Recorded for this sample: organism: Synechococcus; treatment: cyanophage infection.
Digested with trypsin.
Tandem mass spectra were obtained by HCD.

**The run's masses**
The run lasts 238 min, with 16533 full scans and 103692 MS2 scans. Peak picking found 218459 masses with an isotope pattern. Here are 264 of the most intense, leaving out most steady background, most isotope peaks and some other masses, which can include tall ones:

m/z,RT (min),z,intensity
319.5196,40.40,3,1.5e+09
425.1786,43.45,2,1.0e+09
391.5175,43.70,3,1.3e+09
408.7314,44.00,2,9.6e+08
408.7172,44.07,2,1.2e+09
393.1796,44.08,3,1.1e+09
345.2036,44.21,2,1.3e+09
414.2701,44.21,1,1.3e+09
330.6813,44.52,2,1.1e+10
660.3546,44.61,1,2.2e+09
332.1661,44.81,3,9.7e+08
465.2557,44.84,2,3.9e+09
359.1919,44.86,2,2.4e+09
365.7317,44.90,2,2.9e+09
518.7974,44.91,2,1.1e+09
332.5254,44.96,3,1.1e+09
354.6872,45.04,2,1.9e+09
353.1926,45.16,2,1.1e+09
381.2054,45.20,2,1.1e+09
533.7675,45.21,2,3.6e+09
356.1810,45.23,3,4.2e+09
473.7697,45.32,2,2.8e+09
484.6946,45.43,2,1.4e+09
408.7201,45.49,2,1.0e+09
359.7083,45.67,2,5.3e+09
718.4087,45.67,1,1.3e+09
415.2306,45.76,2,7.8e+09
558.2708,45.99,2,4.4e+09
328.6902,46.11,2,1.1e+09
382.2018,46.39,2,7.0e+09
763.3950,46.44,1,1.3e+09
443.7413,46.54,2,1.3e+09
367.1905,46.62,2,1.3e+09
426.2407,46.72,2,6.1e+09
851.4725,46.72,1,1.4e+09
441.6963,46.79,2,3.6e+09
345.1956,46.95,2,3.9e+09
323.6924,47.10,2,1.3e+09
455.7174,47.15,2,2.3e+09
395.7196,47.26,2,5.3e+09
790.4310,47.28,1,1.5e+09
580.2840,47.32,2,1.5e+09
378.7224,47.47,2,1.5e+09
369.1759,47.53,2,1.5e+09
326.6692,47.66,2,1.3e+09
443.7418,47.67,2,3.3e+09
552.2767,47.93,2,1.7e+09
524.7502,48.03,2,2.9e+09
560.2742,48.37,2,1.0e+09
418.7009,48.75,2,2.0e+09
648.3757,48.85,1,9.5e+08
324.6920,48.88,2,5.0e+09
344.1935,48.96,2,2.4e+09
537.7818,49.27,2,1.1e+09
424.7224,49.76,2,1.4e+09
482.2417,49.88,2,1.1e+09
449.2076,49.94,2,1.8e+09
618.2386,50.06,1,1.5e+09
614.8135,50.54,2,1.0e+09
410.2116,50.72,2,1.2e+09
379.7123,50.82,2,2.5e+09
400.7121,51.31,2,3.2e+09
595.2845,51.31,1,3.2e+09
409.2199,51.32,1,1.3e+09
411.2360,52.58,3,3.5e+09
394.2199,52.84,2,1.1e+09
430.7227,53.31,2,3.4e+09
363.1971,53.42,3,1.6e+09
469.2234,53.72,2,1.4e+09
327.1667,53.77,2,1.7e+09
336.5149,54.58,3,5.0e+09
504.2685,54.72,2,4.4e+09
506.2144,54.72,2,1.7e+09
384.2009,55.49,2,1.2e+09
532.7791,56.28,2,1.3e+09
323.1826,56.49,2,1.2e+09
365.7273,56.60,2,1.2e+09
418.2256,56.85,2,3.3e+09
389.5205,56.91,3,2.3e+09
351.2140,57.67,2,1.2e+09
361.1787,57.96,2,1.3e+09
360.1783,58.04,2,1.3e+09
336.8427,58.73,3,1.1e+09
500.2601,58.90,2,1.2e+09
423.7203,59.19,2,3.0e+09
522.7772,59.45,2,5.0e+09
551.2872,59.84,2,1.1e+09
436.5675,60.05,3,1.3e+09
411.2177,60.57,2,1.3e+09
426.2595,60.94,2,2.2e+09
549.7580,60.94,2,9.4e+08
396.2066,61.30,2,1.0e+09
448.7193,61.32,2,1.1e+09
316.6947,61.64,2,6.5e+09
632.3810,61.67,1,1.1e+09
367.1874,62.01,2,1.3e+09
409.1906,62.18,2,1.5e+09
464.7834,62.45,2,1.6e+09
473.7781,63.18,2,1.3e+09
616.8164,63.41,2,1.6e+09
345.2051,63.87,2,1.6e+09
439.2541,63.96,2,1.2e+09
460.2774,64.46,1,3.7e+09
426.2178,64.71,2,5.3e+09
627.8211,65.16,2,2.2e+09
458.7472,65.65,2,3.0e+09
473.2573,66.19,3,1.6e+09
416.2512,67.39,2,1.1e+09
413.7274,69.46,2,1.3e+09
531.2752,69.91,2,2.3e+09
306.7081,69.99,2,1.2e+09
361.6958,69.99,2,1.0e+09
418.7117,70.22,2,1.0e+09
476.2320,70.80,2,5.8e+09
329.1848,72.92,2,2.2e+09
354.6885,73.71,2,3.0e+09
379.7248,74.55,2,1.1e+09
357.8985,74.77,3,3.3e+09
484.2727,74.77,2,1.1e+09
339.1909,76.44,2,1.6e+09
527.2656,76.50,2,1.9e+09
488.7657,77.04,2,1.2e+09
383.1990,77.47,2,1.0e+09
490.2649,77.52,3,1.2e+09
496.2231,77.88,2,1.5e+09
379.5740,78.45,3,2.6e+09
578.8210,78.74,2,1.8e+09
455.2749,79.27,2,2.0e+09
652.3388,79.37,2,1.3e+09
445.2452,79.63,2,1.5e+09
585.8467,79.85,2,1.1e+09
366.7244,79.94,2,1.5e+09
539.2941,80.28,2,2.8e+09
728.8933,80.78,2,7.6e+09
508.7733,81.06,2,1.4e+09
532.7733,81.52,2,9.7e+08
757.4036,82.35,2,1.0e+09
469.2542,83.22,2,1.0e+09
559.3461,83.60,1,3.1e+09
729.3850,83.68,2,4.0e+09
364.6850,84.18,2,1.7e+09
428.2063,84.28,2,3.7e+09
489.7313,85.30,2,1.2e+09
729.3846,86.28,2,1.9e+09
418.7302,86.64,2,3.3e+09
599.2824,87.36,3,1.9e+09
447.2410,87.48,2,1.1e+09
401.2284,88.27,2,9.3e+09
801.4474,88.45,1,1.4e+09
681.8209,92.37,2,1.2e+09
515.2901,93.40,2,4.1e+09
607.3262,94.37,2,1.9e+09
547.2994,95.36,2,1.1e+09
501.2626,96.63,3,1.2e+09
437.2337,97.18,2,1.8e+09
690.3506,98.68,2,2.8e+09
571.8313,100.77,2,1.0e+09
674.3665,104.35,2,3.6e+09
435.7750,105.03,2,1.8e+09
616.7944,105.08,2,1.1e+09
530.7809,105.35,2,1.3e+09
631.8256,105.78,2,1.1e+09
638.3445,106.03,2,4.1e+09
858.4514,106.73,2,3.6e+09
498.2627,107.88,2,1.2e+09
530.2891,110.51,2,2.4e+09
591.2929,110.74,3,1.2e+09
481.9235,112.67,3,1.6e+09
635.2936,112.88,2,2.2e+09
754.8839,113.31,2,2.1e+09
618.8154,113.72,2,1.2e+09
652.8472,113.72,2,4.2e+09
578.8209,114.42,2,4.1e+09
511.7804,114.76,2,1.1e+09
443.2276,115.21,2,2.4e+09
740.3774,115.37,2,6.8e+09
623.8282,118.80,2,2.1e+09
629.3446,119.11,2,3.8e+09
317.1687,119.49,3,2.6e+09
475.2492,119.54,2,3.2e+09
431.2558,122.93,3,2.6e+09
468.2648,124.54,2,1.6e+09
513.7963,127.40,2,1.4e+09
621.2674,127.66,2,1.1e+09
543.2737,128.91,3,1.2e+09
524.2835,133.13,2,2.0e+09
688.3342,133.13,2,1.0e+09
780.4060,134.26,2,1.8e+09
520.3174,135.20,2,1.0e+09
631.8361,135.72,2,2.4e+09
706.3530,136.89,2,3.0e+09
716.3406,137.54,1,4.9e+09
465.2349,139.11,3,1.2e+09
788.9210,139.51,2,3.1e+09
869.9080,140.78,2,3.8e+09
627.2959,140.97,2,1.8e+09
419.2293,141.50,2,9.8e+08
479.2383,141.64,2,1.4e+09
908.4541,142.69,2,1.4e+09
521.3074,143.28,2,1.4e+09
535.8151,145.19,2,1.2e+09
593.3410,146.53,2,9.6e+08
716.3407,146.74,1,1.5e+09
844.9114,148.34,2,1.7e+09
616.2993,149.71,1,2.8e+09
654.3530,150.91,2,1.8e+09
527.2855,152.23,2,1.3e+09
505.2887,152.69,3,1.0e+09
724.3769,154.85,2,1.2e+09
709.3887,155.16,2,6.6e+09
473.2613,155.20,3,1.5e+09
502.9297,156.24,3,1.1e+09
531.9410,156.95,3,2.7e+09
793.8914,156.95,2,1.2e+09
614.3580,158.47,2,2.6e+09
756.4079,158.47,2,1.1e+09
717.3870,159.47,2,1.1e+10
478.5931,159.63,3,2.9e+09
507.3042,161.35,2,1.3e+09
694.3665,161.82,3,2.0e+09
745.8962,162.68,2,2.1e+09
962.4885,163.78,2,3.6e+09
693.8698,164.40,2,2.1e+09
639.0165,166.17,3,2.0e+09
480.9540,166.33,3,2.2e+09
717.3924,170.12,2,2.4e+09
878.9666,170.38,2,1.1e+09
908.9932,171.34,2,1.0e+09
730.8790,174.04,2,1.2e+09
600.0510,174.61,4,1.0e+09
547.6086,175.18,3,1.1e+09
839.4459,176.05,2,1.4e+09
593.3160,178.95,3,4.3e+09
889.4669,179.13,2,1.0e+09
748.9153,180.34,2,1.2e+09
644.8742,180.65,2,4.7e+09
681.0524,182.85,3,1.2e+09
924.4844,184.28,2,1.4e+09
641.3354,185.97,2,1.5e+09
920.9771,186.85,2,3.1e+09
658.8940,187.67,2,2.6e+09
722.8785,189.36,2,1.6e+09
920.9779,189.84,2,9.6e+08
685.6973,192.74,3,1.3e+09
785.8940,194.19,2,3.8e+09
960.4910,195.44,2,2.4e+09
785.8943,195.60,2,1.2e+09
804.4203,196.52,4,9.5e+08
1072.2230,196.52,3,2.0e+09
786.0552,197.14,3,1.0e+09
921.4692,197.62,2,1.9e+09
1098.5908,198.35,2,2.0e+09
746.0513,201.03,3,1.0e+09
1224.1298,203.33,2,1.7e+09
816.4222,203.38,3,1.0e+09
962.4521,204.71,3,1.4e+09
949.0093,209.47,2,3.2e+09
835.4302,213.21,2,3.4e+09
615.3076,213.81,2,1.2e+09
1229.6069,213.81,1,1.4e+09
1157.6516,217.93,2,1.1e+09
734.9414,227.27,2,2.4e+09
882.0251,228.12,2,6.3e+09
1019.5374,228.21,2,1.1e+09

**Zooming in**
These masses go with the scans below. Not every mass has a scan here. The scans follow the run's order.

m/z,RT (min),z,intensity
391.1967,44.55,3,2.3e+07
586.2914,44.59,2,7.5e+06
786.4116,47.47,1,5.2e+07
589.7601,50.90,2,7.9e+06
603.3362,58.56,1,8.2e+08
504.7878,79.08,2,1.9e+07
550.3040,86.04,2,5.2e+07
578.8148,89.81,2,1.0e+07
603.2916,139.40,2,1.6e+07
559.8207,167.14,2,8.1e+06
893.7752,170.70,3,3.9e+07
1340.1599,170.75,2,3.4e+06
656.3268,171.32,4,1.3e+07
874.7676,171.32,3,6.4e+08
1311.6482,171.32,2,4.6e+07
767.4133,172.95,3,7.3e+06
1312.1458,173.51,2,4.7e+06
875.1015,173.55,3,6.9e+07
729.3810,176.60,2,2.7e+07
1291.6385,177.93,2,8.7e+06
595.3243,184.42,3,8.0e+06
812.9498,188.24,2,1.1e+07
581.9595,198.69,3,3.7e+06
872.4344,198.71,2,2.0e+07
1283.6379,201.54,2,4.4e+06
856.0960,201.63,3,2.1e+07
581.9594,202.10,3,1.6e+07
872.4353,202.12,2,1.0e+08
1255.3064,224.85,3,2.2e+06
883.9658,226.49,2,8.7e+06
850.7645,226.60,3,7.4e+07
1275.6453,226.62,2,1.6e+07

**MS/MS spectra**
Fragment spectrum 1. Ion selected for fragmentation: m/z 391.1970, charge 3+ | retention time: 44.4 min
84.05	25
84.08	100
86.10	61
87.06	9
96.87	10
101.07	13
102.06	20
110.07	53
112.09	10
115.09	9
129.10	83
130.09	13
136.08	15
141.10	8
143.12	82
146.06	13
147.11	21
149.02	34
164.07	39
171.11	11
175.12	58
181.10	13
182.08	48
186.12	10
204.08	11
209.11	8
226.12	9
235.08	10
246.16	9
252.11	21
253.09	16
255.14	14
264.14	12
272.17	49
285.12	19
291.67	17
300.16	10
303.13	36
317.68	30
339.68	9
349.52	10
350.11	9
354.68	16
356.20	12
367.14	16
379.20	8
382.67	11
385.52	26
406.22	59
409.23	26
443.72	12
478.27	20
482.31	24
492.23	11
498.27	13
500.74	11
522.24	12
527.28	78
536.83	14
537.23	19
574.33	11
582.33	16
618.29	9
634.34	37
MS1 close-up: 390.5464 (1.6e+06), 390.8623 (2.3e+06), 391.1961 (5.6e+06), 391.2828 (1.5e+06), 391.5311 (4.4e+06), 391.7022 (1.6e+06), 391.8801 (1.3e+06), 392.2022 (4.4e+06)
Ranked matches:
* GINHDPQHPR via the M+1 peak (99%)
Annotation:
m/z 175.12: y1+
m/z 272.17: y2+
m/z 409.23: y3+
m/z 634.34: y5+
m/z 317.68: y5++
m/z 443.72: y7++
m/z 500.74: y8++
m/z 171.11: b2+
m/z 255.14: y2-NH3+
m/z 492.23: y8-NH3++
m/z 143.12: a2+
m/z 367.14: int(NHD)
m/z 84.05: imm(Q-NH3)
m/z 86.10: imm(L/I)
m/z 87.06: imm(N)
m/z 101.07: imm(Q)
m/z 110.07: imm(H)
m/z 112.09: imm(R-NH3)

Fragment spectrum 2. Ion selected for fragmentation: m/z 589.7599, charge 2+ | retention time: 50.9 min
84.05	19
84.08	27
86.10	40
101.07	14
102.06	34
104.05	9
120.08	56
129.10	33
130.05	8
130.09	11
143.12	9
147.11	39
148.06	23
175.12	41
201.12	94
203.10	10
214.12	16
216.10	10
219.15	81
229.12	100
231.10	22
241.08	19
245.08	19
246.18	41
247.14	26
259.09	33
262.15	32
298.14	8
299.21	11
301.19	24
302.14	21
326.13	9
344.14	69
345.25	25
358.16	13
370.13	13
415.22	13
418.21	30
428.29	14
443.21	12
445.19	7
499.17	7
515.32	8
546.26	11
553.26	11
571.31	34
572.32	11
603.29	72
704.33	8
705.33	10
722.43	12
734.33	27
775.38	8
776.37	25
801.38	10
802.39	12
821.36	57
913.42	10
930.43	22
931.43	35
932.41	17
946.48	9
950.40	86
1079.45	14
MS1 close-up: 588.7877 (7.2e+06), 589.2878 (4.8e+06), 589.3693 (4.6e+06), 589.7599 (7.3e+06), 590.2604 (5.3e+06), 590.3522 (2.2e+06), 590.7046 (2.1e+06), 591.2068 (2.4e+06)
Ranked matches:
* VEESMGQGGER (99%)
Annotation:
m/z 175.12: y1+
m/z 418.21: y4+
m/z 603.29: y6+
m/z 734.33: y7+
m/z 821.36: y8+
m/z 950.40: y9+
m/z 1079.45: y10+
m/z 229.12: b2+
m/z 358.16: b3+
m/z 445.19: b4+
m/z 201.12: a2+
m/z 84.05: imm(E-H2O)
m/z 101.07: imm(Q)
m/z 102.06: imm(E)
m/z 104.05: imm(M)

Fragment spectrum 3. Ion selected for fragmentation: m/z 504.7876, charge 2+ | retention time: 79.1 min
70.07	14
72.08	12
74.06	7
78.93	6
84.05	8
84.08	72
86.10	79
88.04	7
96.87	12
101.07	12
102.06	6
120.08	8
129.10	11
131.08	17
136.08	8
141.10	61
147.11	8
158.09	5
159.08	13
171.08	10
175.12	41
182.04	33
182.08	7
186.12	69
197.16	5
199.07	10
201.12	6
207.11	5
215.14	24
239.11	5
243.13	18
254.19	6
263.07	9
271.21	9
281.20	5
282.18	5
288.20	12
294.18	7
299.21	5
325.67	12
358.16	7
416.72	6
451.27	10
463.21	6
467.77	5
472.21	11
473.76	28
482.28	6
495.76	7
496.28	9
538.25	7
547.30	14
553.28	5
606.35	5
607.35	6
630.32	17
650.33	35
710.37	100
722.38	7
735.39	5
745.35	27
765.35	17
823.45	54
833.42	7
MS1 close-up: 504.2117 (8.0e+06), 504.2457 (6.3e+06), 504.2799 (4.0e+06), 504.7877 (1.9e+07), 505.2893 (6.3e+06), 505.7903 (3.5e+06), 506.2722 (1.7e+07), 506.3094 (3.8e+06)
Ranked matches:
* K(+57.02)IYC(+57.02)VLR (45%)
* (+57.02)-KIYC(+57.02)VLR (45%)
The fragments leave the site open.
Annotation (best match):
m/z 175.12: y1+
m/z 288.20: y2+
m/z 547.30: y4+
m/z 710.37: y5+
m/z 823.45: y6+
m/z 299.21: b2+
m/z 158.09: y1-NH3+
m/z 281.20: b2-H2O+
m/z 282.18: b2-NH3+
m/z 271.21: a2+
m/z 496.28: p-NH3++
m/z 72.08: imm(V)
m/z 86.10: imm(L/I)
m/z 136.08: imm(Y)

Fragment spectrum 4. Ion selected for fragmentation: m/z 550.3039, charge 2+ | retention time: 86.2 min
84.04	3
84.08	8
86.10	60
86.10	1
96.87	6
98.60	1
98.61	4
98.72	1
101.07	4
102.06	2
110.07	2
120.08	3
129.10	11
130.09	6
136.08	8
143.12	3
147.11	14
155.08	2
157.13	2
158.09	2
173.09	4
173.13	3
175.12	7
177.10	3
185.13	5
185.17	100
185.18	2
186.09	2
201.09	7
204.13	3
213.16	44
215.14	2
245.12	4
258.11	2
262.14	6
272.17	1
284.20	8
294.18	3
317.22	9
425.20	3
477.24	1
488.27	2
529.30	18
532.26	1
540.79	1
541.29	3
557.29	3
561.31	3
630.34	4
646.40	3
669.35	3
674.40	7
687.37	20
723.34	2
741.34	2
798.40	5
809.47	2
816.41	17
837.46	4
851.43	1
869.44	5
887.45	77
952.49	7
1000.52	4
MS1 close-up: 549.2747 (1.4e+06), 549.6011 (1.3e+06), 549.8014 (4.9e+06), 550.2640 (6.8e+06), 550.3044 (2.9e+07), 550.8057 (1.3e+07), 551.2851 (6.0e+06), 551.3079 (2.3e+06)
Ranked matches:
* VIAEGTPDGLK (99%)
Annotation:
m/z 147.11: y1+
m/z 317.22: y3+
m/z 529.30: y5+
m/z 687.37: y7+
m/z 816.41: y8+
m/z 887.45: y9+
m/z 213.16: b2+
m/z 284.20: b3+
m/z 129.10: y1-H2O+
m/z 130.09: y1-NH3+
m/z 669.35: y7-H2O+
m/z 798.40: y8-H2O+
m/z 869.44: y9-H2O+
m/z 185.17: a2+
m/z 157.13: int(IA-CO)
m/z 173.09: int(AE-CO)
m/z 185.13: int(IA)
m/z 201.09: int(AE)
m/z 258.11: int(AEG)
m/z 84.04: imm(E-H2O)
m/z 84.08: imm(K-NH3)
m/z 86.10: imm(L/I)
m/z 102.06: imm(E)
Apparently also in the isolation window: RALGYIYDK, 2+, precursor 549.80. Ions: y2+ 262.14, y3+ 425.20, b5+ 561.31, b6+ 674.40, b7+ 837.46, b8+ 952.49

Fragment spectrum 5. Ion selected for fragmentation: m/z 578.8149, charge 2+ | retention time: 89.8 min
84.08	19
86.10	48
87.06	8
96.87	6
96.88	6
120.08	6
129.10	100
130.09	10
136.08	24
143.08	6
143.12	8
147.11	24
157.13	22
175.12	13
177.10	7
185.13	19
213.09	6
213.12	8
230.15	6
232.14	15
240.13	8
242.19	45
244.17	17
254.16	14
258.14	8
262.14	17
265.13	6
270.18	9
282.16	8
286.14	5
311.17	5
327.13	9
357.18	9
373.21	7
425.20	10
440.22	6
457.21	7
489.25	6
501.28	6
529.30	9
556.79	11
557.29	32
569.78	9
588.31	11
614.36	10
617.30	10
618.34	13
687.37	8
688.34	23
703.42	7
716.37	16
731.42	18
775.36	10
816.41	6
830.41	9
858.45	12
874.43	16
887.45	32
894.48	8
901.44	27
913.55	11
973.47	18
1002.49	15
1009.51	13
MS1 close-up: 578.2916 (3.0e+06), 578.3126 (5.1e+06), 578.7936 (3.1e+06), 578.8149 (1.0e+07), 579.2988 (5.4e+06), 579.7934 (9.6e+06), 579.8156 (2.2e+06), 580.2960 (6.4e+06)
Relative to scan 4, this peptide measures about 57.02 Da heavier. Shared peaks include scan 4's y1+, y5+, y7+, y8+ and y9+. Moved by the same mass: scan 4's b2+ to 270.18.
Ranked matches:
* (+57.02)-VIAEGTPDGLK (70%)
Annotation:
m/z 147.11: y1+
m/z 529.30: y5+
m/z 687.37: y7+
m/z 816.41: y8+
m/z 887.45: y9+
m/z 270.18: b2+
m/z 130.09: y1-NH3+
m/z 129.10: a1+
m/z 242.19: a2+
m/z 286.14: int(DGL)
m/z 84.08: imm(K-NH3)
m/z 86.10: imm(L/I)

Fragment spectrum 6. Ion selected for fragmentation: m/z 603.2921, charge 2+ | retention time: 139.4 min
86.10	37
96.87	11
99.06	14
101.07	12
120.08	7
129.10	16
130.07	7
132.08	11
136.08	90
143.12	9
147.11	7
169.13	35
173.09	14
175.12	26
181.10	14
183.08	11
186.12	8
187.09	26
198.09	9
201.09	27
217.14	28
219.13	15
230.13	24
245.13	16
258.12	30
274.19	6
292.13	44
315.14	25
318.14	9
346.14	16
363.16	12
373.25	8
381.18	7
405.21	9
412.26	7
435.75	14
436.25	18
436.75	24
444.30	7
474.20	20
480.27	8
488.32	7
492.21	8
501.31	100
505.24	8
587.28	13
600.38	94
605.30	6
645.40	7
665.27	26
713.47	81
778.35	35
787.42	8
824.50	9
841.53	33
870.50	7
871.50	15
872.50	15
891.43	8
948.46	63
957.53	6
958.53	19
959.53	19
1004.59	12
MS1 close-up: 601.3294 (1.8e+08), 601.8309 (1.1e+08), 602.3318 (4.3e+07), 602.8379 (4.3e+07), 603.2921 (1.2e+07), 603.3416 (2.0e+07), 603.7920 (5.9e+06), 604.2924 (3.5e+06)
Ranked matches:
* AWGLLC(+57.02)DQSR (99%)
Annotation:
m/z 175.12: y1+
m/z 505.24: y4+
m/z 665.27: y5+
m/z 778.35: y6+
m/z 891.43: y7+
m/z 948.46: y8+
m/z 258.12: b2+
m/z 315.14: b3+
m/z 230.13: a2+
m/z 86.10: imm(L/I)
m/z 101.07: imm(Q)
Apparently also in the isolation window: EAYQLVGAVVR, 2+, precursor 602.84. Ions: b2+ 201.09, y2+ 274.19, y5+ 501.31, y6+ 600.38, b5+ 605.30, y7+ 713.47, y8+ 841.53, y9+ 1004.59

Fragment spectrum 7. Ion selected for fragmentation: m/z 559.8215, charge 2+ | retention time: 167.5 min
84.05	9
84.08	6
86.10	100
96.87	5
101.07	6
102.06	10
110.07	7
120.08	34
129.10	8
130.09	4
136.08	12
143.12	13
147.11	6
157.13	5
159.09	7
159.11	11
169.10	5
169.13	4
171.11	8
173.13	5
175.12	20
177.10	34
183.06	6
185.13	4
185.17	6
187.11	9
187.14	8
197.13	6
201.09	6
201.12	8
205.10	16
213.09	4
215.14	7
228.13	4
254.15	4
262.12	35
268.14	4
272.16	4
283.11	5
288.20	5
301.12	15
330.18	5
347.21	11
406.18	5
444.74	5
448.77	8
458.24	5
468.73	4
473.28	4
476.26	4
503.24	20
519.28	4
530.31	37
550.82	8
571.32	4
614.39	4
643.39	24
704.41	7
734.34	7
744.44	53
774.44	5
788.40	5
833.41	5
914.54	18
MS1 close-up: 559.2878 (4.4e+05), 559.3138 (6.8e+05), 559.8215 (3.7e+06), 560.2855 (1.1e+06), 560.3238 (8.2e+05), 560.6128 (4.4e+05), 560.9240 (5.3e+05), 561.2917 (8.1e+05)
Ranked matches:
* FNLTIQNLR (99%)
Annotation:
m/z 175.12: y1+
m/z 288.20: y2+
m/z 530.31: y4+
m/z 643.39: y5+
m/z 744.44: y6+
m/z 262.12: b2+
m/z 476.26: b4+
m/z 458.24: b4-H2O+
m/z 571.32: b5-H2O+
m/z 347.21: a3+
m/z 550.82: p-H2O++
m/z 187.14: int(LT-CO)
m/z 197.13: int(LT-H2O)
m/z 215.14: int(LT)
m/z 228.13: int(NL)
m/z 84.05: imm(Q-NH3)
m/z 86.10: imm(L/I)
m/z 101.07: imm(Q)
m/z 120.08: imm(F)

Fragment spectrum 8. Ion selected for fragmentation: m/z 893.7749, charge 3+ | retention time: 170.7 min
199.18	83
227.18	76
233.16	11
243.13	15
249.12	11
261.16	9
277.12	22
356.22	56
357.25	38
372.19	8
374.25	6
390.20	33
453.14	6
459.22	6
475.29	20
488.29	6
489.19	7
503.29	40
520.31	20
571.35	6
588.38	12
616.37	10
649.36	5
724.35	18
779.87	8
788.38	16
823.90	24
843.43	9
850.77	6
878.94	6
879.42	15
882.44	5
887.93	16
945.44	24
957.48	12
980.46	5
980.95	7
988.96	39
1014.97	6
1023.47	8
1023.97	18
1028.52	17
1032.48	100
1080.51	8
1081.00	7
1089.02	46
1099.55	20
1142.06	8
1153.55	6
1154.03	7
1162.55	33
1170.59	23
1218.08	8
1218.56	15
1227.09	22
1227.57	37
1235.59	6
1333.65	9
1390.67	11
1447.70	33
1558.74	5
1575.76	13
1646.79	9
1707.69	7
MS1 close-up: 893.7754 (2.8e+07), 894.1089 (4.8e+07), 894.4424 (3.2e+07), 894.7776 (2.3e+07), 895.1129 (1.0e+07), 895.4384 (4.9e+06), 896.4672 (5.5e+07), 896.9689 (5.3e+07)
Ranked matches:
* LLEFLSSDQAQGGYAAANH(+57.02)EYPLK (90%)
Annotation:
m/z 357.25: y3+
m/z 520.31: y4+
m/z 649.36: y5+
m/z 843.43: y6+
m/z 957.48: y7+
m/z 1028.52: y8+
m/z 1099.55: y9+
m/z 1170.59: y10+
m/z 1333.65: y11+
m/z 1390.67: y12+
m/z 1447.70: y13+
m/z 724.35: y13++
m/z 1575.76: y14+
m/z 788.38: y14++
m/z 1646.79: y15+
m/z 823.90: y15++
m/z 887.93: y16++
m/z 945.44: y17++
m/z 988.96: y18++
m/z 1032.48: y19++
m/z 1089.02: y20++
m/z 1162.55: y21++
m/z 227.18: b2+
m/z 356.22: b3+
m/z 503.29: b4+
m/z 616.37: b5+
m/z 1558.74: y14-NH3+
m/z 779.87: y14-NH3++
m/z 879.42: y16-NH3++
m/z 1023.47: y19-H2O++
m/z 1023.97: y19-NH3++
m/z 1154.03: y21-NH3++
m/z 1218.56: y22-NH3++
m/z 199.18: a2+
m/z 475.29: a4+
m/z 588.38: a5+
m/z 233.16: int(FL-CO)
m/z 243.13: int(LE)
m/z 249.12: int(EF-CO)
m/z 261.16: int(FL)
m/z 277.12: int(EF)
m/z 372.19: int(LEF-H2O)
m/z 390.20: int(LEF)

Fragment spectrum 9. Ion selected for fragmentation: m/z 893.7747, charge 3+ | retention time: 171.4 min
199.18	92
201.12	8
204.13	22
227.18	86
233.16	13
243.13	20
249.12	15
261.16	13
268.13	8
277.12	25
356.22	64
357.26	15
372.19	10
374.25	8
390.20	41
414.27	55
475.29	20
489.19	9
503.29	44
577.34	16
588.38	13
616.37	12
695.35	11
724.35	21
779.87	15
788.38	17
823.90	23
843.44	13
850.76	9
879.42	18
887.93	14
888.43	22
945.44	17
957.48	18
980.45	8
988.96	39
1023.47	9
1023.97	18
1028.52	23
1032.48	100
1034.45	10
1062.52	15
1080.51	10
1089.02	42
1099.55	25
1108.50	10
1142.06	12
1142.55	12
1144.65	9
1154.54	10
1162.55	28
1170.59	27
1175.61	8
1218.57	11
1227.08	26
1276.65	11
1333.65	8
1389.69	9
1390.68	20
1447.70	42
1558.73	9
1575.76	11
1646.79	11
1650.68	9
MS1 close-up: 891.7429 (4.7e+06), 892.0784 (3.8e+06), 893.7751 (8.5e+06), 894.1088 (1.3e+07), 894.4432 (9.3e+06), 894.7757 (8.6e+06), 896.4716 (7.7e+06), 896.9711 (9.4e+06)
Ranked matches: no reliable match

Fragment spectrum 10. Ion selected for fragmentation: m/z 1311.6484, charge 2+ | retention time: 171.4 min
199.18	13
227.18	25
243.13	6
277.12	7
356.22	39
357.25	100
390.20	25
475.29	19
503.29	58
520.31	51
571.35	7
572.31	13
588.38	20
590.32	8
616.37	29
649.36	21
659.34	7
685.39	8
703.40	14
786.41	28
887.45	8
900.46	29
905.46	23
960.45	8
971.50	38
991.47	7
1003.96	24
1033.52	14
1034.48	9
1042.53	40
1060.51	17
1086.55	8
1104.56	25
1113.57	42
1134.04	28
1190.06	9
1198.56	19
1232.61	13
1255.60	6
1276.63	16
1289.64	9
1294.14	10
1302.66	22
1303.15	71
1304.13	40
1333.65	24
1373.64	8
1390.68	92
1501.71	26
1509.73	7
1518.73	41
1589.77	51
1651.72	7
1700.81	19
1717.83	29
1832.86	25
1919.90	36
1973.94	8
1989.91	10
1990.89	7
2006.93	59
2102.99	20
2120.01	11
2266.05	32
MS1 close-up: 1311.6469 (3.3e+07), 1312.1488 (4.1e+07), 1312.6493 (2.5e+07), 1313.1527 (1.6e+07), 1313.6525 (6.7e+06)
Relative to scan 8, the neutral mass is about 57.02 Da lighter. The peaks in common include scan 8's b2+, b3+, b4+, b5+, y3+, y4+ and y5+. Shifted by that mass: that scan's y6+ to 786.41, y7+ to 900.46, y8+ to 971.50, y9+ to 1042.53, y10+ to 1113.57.
Ranked matches:
* LLEFLSSDQAQGGYAAANHEYPLK (99%)
Annotation:
m/z 357.25: y3+
m/z 520.31: y4+
m/z 649.36: y5+
m/z 786.41: y6+
m/z 900.46: y7+
m/z 971.50: y8+
m/z 1042.53: y9+
m/z 1113.57: y10+
m/z 1276.63: y11+
m/z 1333.65: y12+
m/z 1390.68: y13+
m/z 1518.73: y14+
m/z 1589.77: y15+
m/z 1717.83: y16+
m/z 1832.86: y17+
m/z 1919.90: y18+
m/z 960.45: y18++
m/z 2006.93: y19+
m/z 1003.96: y19++
m/z 2120.01: y20+
m/z 1060.51: y20++
m/z 1134.04: y21++
m/z 1198.56: y22++
m/z 227.18: b2+
m/z 356.22: b3+
m/z 503.29: b4+
m/z 616.37: b5+
m/z 703.40: b6+
m/z 905.46: b8+
m/z 1033.52: b9+
m/z 1104.56: b10+
m/z 1232.61: b11+
m/z 1289.64: b12+
m/z 1509.73: b14+
m/z 1973.94: b19+
m/z 2102.99: b20+
m/z 2266.05: b21+
m/z 1373.64: y13-NH3+
m/z 1501.71: y14-NH3+
m/z 1700.81: y16-NH3+
m/z 1989.91: y19-NH3+
m/z 1190.06: y22-NH3++
m/z 685.39: b6-H2O+
m/z 887.45: b8-H2O+
m/z 1086.55: b10-H2O+
m/z 199.18: a2+
m/z 475.29: a4+
m/z 588.38: a5+
m/z 243.13: int(LE)
m/z 277.12: int(EF)
m/z 390.20: int(LEF)

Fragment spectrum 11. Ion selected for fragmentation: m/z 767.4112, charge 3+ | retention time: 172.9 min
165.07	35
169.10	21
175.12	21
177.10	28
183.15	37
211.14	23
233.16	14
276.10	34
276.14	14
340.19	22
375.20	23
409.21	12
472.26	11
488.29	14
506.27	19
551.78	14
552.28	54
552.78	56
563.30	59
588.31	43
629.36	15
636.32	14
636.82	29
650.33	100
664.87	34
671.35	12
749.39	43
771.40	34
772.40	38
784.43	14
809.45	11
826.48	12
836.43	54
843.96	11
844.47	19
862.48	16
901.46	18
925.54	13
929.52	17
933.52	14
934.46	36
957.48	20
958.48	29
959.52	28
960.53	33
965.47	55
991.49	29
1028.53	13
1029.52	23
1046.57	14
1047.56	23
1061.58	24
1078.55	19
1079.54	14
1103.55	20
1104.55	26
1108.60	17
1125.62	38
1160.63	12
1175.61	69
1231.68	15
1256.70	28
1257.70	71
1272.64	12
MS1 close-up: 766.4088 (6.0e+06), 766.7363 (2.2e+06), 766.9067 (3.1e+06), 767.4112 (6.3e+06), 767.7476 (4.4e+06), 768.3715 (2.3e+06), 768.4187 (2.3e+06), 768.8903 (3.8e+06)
Ranked matches:
* QLDKVELVEAPIESVSGPSFR (99%)
Annotation:
m/z 175.12: y1+
m/z 506.27: y4+
m/z 563.30: y5+
m/z 650.33: y6+
m/z 749.39: y7+
m/z 375.20: y7++
m/z 836.43: y8+
m/z 965.47: y9+
m/z 1078.55: y10+
m/z 1175.61: y11+
m/z 588.31: y11++
m/z 826.48: b7+
m/z 925.54: b8+
m/z 1125.62: b10+
m/z 809.45: b7-NH3+
m/z 1108.60: b10-NH3+
m/z 340.19: int(PIE)

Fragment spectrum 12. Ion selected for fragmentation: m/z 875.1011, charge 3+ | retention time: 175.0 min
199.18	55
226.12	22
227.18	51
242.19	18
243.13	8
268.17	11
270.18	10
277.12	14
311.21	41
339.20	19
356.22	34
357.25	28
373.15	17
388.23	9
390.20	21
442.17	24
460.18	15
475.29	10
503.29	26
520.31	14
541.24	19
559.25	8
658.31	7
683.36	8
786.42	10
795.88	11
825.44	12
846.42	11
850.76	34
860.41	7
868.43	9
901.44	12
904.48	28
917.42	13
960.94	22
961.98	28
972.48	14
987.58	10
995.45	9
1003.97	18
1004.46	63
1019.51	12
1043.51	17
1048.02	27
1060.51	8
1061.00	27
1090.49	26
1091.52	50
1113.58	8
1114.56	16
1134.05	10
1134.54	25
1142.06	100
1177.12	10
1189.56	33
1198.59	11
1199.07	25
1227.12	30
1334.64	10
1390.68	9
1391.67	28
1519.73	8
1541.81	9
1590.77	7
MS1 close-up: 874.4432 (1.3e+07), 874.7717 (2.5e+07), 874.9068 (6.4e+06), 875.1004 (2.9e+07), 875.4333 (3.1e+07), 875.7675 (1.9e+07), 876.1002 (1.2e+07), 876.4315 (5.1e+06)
Relative to scan 10, the neutral mass is about 1.00 Da heavier. Recurring here: that scan's b2+, b3+, b4+, y3+, y4+ and y6+. Shifted by that mass: that scan's y7+ to 901.44, y8+ to 972.48, y9+ to 1043.51, y10+ to 1114.56, y12+ to 1334.64.
Ranked matches:
* LLEFLSSDQAQGGYAAAN(+0.98)HEYPLK (90%)
Annotation:
m/z 357.25: y3+
m/z 520.31: y4+
m/z 786.42: y6+
m/z 901.44: y7+
m/z 972.48: y8+
m/z 1043.51: y9+
m/z 1114.56: y10+
m/z 1334.64: y12+
m/z 1391.67: y13+
m/z 1519.73: y14+
m/z 1590.77: y15+
m/z 795.88: y15++
m/z 917.42: y17++
m/z 960.94: y18++
m/z 1004.46: y19++
m/z 1061.00: y20++
m/z 1134.54: y21++
m/z 1199.07: y22++
m/z 227.18: b2+
m/z 356.22: b3+
m/z 503.29: b4+
m/z 242.19: y2-H2O+
m/z 995.45: y19-H2O++
m/z 199.18: a2+
m/z 475.29: a4+
m/z 243.13: int(LE)
m/z 277.12: int(EF)
m/z 390.20: int(LEF)

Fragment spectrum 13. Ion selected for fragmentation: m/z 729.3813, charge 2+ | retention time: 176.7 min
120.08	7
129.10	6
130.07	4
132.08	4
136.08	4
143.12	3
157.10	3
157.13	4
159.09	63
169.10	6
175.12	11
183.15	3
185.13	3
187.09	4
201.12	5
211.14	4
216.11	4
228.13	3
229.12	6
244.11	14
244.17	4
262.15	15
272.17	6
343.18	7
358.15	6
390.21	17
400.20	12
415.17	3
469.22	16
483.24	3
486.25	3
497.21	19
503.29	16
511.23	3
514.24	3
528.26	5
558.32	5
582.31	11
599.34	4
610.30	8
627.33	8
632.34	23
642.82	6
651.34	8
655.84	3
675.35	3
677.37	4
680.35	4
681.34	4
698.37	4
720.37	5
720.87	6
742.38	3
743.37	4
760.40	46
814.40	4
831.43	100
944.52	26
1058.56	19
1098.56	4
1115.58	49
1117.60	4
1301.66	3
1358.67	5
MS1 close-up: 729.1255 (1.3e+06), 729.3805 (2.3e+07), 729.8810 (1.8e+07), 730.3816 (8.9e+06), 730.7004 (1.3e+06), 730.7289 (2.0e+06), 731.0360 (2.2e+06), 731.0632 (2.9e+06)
Ranked matches:
* VGWGNLAQELQSR (99%)
Annotation:
m/z 175.12: y1+
m/z 262.15: y2+
m/z 390.21: y3+
m/z 503.29: y4+
m/z 632.34: y5+
m/z 760.40: y6+
m/z 831.43: y7+
m/z 944.52: y8+
m/z 1058.56: y9+
m/z 1115.58: y10+
m/z 1301.66: y11+
m/z 651.34: y11++
m/z 1358.67: y12+
m/z 157.10: b2+
m/z 343.18: b3+
m/z 400.20: b4+
m/z 514.24: b5+
m/z 627.33: b6+
m/z 698.37: b7+
m/z 742.38: y6-H2O+
m/z 743.37: y6-NH3+
m/z 814.40: y7-NH3+
m/z 1098.56: y10-NH3+
m/z 642.82: y11-NH3++
m/z 497.21: b5-NH3+
m/z 610.30: b6-NH3+
m/z 680.35: b7-H2O+
m/z 129.10: a2+
m/z 720.37: p-H2O++
m/z 720.87: p-NH3++
m/z 157.13: int(LA-CO)
m/z 185.13: int(LA)
m/z 216.11: int(GW-CO)
m/z 228.13: int(NL)
m/z 244.11: int(GW)
m/z 358.15: int(WGN)
m/z 415.17: int(GWGN)
m/z 159.09: imm(W)

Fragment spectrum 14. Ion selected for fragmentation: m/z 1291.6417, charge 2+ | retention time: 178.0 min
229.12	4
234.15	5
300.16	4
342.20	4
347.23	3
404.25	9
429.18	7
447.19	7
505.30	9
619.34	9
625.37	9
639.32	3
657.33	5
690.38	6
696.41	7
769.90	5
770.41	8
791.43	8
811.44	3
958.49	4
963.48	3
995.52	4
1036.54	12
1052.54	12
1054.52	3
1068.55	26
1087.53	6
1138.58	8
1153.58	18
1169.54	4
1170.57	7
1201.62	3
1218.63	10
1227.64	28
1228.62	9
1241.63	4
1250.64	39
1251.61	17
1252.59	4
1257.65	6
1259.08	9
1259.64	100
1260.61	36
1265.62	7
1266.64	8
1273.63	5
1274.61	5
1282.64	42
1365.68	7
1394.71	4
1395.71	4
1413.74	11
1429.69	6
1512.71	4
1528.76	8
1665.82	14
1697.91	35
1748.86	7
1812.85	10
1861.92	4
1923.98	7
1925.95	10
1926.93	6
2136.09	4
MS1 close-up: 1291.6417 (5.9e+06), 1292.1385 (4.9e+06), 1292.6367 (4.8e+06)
Ranked matches:
* ELGM(+15.99)PIIM(+15.99)HDFITGGFTANTGLSK (99%)
Annotation:
m/z 234.15: y2+
m/z 347.23: y3+
m/z 404.25: y4+
m/z 505.30: y5+
m/z 619.34: y6+
m/z 690.38: y7+
m/z 791.43: y8+
m/z 995.52: y10+
m/z 1052.54: y11+
m/z 1153.58: y12+
m/z 1413.74: y14+
m/z 1528.76: y15+
m/z 1665.82: y16+
m/z 1812.85: y17+
m/z 1925.95: y18+
m/z 963.48: y18++
m/z 2136.09: y20+
m/z 1068.55: y20++
m/z 1170.57: y22++
m/z 300.16: b3+
m/z 447.19: b4+
m/z 657.33: b6+
m/z 770.41: b7+
m/z 1169.54: b10+
m/z 1429.69: b12+
m/z 1748.86: y17-CH4SO+
m/z 1036.54: y20-CH4SO++
m/z 1138.58: y22-CH4SO++
m/z 429.18: b4-H2O+
m/z 639.32: b6-H2O+
m/z 1365.68: b12-CH4SO+
m/z 1259.64: p-CH4SO++
m/z 1282.64: p-H2O++

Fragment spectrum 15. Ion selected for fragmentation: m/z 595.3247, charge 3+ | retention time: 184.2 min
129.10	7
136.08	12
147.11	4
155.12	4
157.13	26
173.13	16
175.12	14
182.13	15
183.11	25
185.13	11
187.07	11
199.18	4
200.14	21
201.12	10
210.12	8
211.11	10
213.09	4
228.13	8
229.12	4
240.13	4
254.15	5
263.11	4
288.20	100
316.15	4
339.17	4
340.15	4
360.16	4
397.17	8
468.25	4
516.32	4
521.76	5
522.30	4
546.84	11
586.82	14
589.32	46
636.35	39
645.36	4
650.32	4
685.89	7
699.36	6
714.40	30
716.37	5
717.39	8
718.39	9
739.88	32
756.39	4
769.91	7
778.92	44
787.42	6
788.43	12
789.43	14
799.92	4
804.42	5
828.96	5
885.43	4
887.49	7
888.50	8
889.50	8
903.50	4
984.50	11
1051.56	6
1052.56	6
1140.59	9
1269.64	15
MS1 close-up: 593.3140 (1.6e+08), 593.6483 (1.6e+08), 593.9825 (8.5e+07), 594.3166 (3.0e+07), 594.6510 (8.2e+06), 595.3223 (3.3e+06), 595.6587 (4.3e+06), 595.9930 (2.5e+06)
Ranked matches:
* QVEGVVERLEELDIR (99%)
Annotation:
m/z 175.12: y1+
m/z 288.20: y2+
m/z 516.32: y4+
m/z 645.36: y5+
m/z 887.49: y7+
m/z 586.82: y9++
m/z 636.35: y10++
m/z 685.89: y11++
m/z 714.40: y12++
m/z 778.92: y13++
m/z 228.13: b2+
m/z 756.39: y6-H2O+
m/z 769.91: y13-H2O++
m/z 210.12: b2-H2O+
m/z 211.11: b2-NH3+
m/z 339.17: b3-H2O+
m/z 340.15: b3-NH3+
m/z 397.17: b4-NH3+
m/z 739.88: b13-H2O++
m/z 200.14: a2+
m/z 589.32: p-H2O+++
m/z 187.07: int(EG)
m/z 201.12: int(VE-CO)
m/z 229.12: int(VE)
m/z 888.50: y7+ 13C
m/z 889.50: y7+ 13C2

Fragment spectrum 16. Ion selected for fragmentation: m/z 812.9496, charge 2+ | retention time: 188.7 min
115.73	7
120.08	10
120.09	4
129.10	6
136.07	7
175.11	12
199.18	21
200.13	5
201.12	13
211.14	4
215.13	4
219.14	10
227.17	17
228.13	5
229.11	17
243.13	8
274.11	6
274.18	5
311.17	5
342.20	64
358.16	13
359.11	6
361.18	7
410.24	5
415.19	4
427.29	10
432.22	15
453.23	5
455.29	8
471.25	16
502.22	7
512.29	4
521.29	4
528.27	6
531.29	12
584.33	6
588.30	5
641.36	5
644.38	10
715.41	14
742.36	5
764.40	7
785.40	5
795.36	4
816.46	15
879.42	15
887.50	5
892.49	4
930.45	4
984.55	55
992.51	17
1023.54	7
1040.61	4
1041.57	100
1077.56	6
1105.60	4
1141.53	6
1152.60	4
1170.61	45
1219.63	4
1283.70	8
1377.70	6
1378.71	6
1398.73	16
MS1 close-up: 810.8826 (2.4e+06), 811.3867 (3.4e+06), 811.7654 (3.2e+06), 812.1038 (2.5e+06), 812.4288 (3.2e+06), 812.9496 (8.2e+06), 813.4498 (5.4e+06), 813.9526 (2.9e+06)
Ranked matches:
* LLDLEGPATALVAGER (99%)
Annotation:
m/z 361.18: y3+
m/z 432.22: y4+
m/z 531.29: y5+
m/z 644.38: y6+
m/z 715.41: y7+
m/z 816.46: y8+
m/z 887.50: y9+
m/z 984.55: y10+
m/z 1041.57: y11+
m/z 521.29: y11++
m/z 1170.61: y12+
m/z 1283.70: y13+
m/z 1398.73: y14+
m/z 342.20: b3+
m/z 455.29: b4+
m/z 584.33: b5+
m/z 641.36: b6+
m/z 512.29: y11-H2O++
m/z 1152.60: y12-H2O+
m/z 892.49: b9-H2O+
m/z 427.29: a4+
m/z 358.16: int(DLE)
m/z 415.19: int(DLEG)
m/z 471.25: int(LDLE)

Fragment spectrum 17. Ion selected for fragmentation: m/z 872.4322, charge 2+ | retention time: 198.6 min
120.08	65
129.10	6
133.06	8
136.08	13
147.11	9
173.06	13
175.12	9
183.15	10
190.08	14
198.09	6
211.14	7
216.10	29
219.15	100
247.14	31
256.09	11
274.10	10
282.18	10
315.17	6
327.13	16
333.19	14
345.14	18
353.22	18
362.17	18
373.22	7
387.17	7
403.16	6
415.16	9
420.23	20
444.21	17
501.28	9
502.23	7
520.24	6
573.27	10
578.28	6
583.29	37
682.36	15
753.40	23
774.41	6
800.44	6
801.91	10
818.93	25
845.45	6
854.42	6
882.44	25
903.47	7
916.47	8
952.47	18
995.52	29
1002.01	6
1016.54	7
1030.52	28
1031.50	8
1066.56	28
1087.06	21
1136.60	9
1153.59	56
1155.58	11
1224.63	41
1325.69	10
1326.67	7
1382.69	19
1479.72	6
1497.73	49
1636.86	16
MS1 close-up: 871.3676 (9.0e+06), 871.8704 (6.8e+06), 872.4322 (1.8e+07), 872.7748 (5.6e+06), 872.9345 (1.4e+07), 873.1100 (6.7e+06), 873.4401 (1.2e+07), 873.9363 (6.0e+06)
Ranked matches:
* FVN(+0.98)GTASALEAVYSWK (99%)
Annotation:
m/z 147.11: y1+
m/z 333.19: y2+
m/z 420.23: y3+
m/z 583.29: y4+
m/z 682.36: y5+
m/z 753.40: y6+
m/z 882.44: y7+
m/z 995.52: y8+
m/z 1066.56: y9+
m/z 1153.59: y10+
m/z 1224.63: y11+
m/z 1325.69: y12+
m/z 1382.69: y13+
m/z 1497.73: y14+
m/z 247.14: b2+
m/z 362.17: b3+
m/z 520.24: b5+
m/z 129.10: y1-H2O+
m/z 1479.72: y14-H2O+
m/z 502.23: b5-H2O+
m/z 573.27: b6-H2O+
m/z 219.15: a2+
m/z 173.06: int(N(+0.98)G)
m/z 256.09: int(N(+0.98)GT-H2O)
m/z 274.10: int(N(+0.98)GT)
m/z 345.14: int(N(+0.98)GTA)
m/z 120.08: imm(F)
m/z 136.08: imm(Y)

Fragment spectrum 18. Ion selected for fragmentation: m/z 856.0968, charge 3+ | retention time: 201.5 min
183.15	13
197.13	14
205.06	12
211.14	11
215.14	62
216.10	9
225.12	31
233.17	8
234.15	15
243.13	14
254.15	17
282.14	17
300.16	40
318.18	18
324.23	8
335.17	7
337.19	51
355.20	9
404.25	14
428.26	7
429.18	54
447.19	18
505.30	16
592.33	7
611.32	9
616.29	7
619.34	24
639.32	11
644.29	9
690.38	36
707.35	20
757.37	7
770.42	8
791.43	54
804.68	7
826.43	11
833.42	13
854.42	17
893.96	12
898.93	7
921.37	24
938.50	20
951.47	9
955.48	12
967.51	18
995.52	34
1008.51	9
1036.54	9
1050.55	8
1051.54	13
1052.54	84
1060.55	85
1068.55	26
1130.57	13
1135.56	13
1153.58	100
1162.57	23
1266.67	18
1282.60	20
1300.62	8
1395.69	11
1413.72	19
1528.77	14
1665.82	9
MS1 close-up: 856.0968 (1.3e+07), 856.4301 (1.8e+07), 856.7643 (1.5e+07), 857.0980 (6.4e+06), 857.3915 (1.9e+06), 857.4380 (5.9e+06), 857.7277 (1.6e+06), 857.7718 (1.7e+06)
Compared with scan 14, this peptide measures about 16.00 Da lighter. The peaks in common include that scan's y6+, y7+, y8+, y10+, y11+, y12+, y15+ and y16+. Shifted by that mass, divided by the ion's charge: scan 14's y18++ to 955.48, y20++ to 1060.55, y22++ to 1162.57.
Ranked matches:
* ELGM(+15.99)PIIMHDFITGGFTANTGLSK (99%)
Annotation:
m/z 234.15: y2+
m/z 404.25: y4+
m/z 505.30: y5+
m/z 619.34: y6+
m/z 690.38: y7+
m/z 791.43: y8+
m/z 938.50: y9+
m/z 995.52: y10+
m/z 1052.54: y11+
m/z 1153.58: y12+
m/z 1266.67: y13+
m/z 1528.77: y15+
m/z 1665.82: y16+
m/z 833.42: y16++
m/z 898.93: y17++
m/z 955.48: y18++
m/z 1060.55: y20++
m/z 1162.57: y22++
m/z 243.13: b2+
m/z 300.16: b3+
m/z 447.19: b4+
m/z 770.42: b7+
m/z 1300.62: b11+
m/z 707.35: b12++
m/z 1051.54: y20-H2O++
m/z 1130.57: y22-CH4SO++
m/z 225.12: b2-H2O+
m/z 282.14: b3-H2O+
m/z 429.18: b4-H2O+
m/z 639.32: b6-H2O+
m/z 1282.60: b11-H2O+
m/z 1395.69: b12-H2O+
m/z 215.14: a2+
m/z 183.15: int(PI-CO)
m/z 205.06: int(GM(+15.99))
m/z 211.14: int(PI)
m/z 216.10: int(NT)
m/z 324.23: int(PII)
m/z 592.33: int(PIIMH)

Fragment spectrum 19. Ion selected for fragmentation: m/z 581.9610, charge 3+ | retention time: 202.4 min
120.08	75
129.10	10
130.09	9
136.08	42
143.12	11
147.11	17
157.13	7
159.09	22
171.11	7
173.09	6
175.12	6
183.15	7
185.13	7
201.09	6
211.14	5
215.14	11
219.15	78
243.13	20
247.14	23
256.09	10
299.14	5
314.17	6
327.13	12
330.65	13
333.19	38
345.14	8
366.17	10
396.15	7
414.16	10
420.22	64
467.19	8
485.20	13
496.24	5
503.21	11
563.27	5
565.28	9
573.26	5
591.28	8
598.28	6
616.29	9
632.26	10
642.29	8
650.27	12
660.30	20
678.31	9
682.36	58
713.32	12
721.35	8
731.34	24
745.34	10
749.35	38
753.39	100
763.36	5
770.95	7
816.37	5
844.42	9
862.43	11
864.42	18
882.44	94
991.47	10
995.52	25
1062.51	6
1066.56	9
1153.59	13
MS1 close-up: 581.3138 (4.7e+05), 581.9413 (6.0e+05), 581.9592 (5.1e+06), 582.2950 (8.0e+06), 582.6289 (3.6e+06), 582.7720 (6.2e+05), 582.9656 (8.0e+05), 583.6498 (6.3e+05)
Same neutral mass as scan 17, in a different charge state, but 4 min later. Shared peaks include that scan's y2+, y3+, y5+, y6+, y7+, y8+, y9+ and y10+.
Ranked matches:
* FVN(+0.98)GTASALEAVYSWK (95%)
Annotation:
m/z 147.11: y1+
m/z 333.19: y2+
m/z 420.22: y3+
m/z 682.36: y5+
m/z 753.39: y6+
m/z 882.44: y7+
m/z 995.52: y8+
m/z 1066.56: y9+
m/z 1153.59: y10+
m/z 247.14: b2+
m/z 591.28: b6+
m/z 678.31: b7+
m/z 749.35: b8+
m/z 862.43: b9+
m/z 991.47: b10+
m/z 1062.51: b11+
m/z 129.10: y1-H2O+
m/z 130.09: y1-NH3+
m/z 565.28: y4-H2O+
m/z 864.42: y7-H2O+
m/z 503.21: b5-NH3+
m/z 573.26: b6-H2O+
m/z 660.30: b7-H2O+
m/z 731.34: b8-H2O+
m/z 844.42: b9-H2O+
m/z 219.15: a2+
m/z 721.35: a8+
m/z 143.12: int(AV-CO)
m/z 157.13: int(AL-CO)
m/z 171.11: int(AV)
m/z 173.09: int(TA)
m/z 185.13: int(AL)
m/z 201.09: int(EA)
m/z 215.14: int(LE-CO)
m/z 243.13: int(LE)
m/z 314.17: int(ALE)
m/z 345.14: int(N(+0.98)GTA)
m/z 120.08: imm(F)
m/z 136.08: imm(Y)
m/z 159.09: imm(W)

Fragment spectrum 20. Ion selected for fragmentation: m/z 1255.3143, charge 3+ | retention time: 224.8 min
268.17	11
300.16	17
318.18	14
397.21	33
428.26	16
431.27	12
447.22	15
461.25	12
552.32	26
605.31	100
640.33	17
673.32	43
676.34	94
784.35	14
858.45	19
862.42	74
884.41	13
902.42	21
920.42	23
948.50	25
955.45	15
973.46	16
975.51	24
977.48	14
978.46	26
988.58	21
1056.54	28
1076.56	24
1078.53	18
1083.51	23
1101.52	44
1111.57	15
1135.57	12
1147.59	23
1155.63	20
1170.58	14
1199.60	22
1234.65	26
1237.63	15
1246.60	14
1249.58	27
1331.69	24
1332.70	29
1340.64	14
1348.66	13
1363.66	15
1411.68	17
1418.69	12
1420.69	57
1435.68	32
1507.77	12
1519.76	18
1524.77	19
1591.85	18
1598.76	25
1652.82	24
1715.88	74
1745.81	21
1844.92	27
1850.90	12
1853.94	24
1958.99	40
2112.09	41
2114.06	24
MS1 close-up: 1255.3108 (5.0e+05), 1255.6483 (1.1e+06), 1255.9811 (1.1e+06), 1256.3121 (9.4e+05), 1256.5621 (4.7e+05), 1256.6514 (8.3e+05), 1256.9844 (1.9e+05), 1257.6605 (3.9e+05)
Ranked matches:
* DIASANTGATAQPAAAIQPAVEPVVGSEATLWAPFGER (90%)
Annotation:
m/z 605.31: y5+
m/z 676.34: y6+
m/z 862.42: y7+
m/z 975.51: y8+
m/z 1076.56: y9+
m/z 1147.59: y10+
m/z 1363.66: y12+
m/z 1420.69: y13+
m/z 1519.76: y14+
m/z 1715.88: y16+
m/z 858.45: y16++
m/z 1844.92: y17+
m/z 2112.09: y20+
m/z 1056.54: y20++
m/z 300.16: b3+
m/z 902.42: b10+
m/z 973.46: b11+
m/z 1101.52: b12+
m/z 1340.64: b15+
m/z 1411.68: b16+
m/z 1524.77: b17+
m/z 1652.82: b18+
m/z 1111.57: y21-H2O++
m/z 784.35: b9-NH3+
m/z 884.41: b10-H2O+
m/z 955.45: b11-H2O+
m/z 1083.51: b12-H2O+
m/z 268.17: int(PAV)
m/z 397.21: int(PAVE)
m/z 552.32: int(PAAAIQ)

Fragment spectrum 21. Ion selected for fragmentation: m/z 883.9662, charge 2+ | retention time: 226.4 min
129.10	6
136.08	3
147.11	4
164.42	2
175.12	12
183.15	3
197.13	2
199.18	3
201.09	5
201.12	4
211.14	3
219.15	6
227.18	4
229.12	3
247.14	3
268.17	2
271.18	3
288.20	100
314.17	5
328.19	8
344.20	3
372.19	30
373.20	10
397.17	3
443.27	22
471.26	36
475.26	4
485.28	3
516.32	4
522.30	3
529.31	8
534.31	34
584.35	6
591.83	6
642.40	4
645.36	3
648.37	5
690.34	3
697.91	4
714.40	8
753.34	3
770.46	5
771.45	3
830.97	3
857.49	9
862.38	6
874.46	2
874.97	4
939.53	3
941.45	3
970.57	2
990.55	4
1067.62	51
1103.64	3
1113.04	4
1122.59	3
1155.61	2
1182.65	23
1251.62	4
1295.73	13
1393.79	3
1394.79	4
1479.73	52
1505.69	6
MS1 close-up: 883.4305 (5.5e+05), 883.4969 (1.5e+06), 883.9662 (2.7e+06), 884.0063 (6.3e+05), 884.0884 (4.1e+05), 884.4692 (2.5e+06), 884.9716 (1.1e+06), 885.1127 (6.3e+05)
Compared with scan 15, the neutral mass is about 17.03 Da lighter. Shared peaks include scan 15's y1+, y2+, y4+, y5+ and y12++.
Ranked matches:
* (-17.03)-QVEGVVERLEELDIR (99%)
Annotation:
m/z 175.12: y1+
m/z 288.20: y2+
m/z 516.32: y4+
m/z 645.36: y5+
m/z 522.30: y8++
m/z 714.40: y12++
m/z 397.17: b4+
m/z 1122.59: b10+
m/z 1251.62: b11+
m/z 1479.73: b13+
m/z 271.18: y2-NH3+
m/z 1155.61: y9-NH3+
m/z 874.97: p-H2O++
m/z 328.19: int(VVE)

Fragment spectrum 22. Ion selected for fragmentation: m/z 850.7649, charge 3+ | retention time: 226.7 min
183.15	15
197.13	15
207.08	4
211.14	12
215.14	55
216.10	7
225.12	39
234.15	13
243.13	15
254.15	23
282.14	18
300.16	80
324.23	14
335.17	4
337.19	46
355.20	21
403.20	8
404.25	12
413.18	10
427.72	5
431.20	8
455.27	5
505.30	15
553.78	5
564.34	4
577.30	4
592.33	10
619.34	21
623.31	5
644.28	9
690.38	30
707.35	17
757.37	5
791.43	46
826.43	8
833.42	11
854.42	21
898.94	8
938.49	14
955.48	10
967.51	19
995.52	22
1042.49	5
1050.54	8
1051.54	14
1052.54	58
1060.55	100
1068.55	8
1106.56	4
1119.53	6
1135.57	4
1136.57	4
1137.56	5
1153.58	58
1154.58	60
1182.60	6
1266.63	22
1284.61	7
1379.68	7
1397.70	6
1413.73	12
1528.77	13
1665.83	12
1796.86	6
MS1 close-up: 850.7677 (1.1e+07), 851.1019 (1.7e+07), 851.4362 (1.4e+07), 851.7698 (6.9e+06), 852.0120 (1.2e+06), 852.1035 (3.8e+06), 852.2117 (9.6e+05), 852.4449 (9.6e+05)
Against scan 18, the neutral mass is about 16.00 Da lighter. Recurring here: that scan's y11+, y12+, y15+, y16+, y16++, y17++, y18++ and y20++. Moved by the same mass, divided by the ion's charge: that scan's b4+ to 431.20, b11+ to 1284.61, y22++ to 1154.58.
Ranked matches:
* ELGMPIIMHDFITGGFTANTGLSK (99%)
Annotation:
m/z 234.15: y2+
m/z 404.25: y4+
m/z 505.30: y5+
m/z 619.34: y6+
m/z 690.38: y7+
m/z 791.43: y8+
m/z 938.49: y9+
m/z 995.52: y10+
m/z 1052.54: y11+
m/z 1153.58: y12+
m/z 577.30: y12++
m/z 1413.73: y14+
m/z 1528.77: y15+
m/z 1665.83: y16+
m/z 833.42: y16++
m/z 1796.86: y17+
m/z 898.94: y17++
m/z 955.48: y18++
m/z 1060.55: y20++
m/z 1154.58: y22++
m/z 243.13: b2+
m/z 300.16: b3+
m/z 431.20: b4+
m/z 1284.61: b11+
m/z 1397.70: b12+
m/z 1135.57: y12-H2O+
m/z 1136.57: y12-NH3+
m/z 1051.54: y20-H2O++
m/z 225.12: b2-H2O+
m/z 282.14: b3-H2O+
m/z 413.18: b4-H2O+
m/z 1119.53: b10-H2O+
m/z 1379.68: b12-H2O+
m/z 215.14: a2+
m/z 403.20: a4+
m/z 183.15: int(PI-CO)
m/z 211.14: int(PI)
m/z 216.10: int(NT)
m/z 324.23: int(PII)
m/z 455.27: int(MPII)
m/z 592.33: int(PIIMH)
m/z 707.35: int(PIIMHD)

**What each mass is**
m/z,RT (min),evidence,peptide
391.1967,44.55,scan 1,GINHDPQHPR via the M+1 peak
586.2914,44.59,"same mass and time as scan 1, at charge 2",GINHDPQHPR via the M+1 peak
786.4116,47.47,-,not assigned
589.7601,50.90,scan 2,VEESMGQGGER
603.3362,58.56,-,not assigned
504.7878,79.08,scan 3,K(+57.02)IYC(+57.02)VLR (site uncertain)
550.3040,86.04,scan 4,VIAEGTPDGLK
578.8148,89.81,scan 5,(+57.02)-VIAEGTPDGLK (uncertain)
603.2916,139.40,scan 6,AWGLLC(+57.02)DQSR
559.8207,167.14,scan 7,FNLTIQNLR
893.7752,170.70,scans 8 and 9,LLEFLSSDQAQGGYAAANH(+57.02)EYPLK
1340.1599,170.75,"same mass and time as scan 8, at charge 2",LLEFLSSDQAQGGYAAANH(+57.02)EYPLK
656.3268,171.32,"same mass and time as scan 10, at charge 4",LLEFLSSDQAQGGYAAANHEYPLK
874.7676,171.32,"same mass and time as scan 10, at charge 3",LLEFLSSDQAQGGYAAANHEYPLK
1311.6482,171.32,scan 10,LLEFLSSDQAQGGYAAANHEYPLK
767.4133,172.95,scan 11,QLDKVELVEAPIESVSGPSFR
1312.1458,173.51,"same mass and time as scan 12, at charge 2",LLEFLSSDQAQGGYAAAN(+0.98)HEYPLK
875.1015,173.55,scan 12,LLEFLSSDQAQGGYAAAN(+0.98)HEYPLK
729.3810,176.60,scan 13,VGWGNLAQELQSR
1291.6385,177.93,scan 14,ELGM(+15.99)PIIM(+15.99)HDFITGGFTANTGLSK
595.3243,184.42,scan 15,QVEGVVERLEELDIR
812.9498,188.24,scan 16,LLDLEGPATALVAGER
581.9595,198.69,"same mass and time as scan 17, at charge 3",FVN(+0.98)GTASALEAVYSWK
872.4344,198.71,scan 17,FVN(+0.98)GTASALEAVYSWK
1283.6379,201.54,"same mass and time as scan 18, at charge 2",ELGM(+15.99)PIIMHDFITGGFTANTGLSK
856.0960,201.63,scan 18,ELGM(+15.99)PIIMHDFITGGFTANTGLSK
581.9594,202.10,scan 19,FVN(+0.98)GTASALEAVYSWK
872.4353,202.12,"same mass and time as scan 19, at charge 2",FVN(+0.98)GTASALEAVYSWK
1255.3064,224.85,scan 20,DIASANTGATAQPAAAIQPAVEPVVGSEATLWAPFGER
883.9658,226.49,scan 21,(-17.03)-QVEGVVERLEELDIR
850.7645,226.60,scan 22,ELGMPIIMHDFITGGFTANTGLSK
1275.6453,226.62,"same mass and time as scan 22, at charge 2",ELGMPIIMHDFITGGFTANTGLSK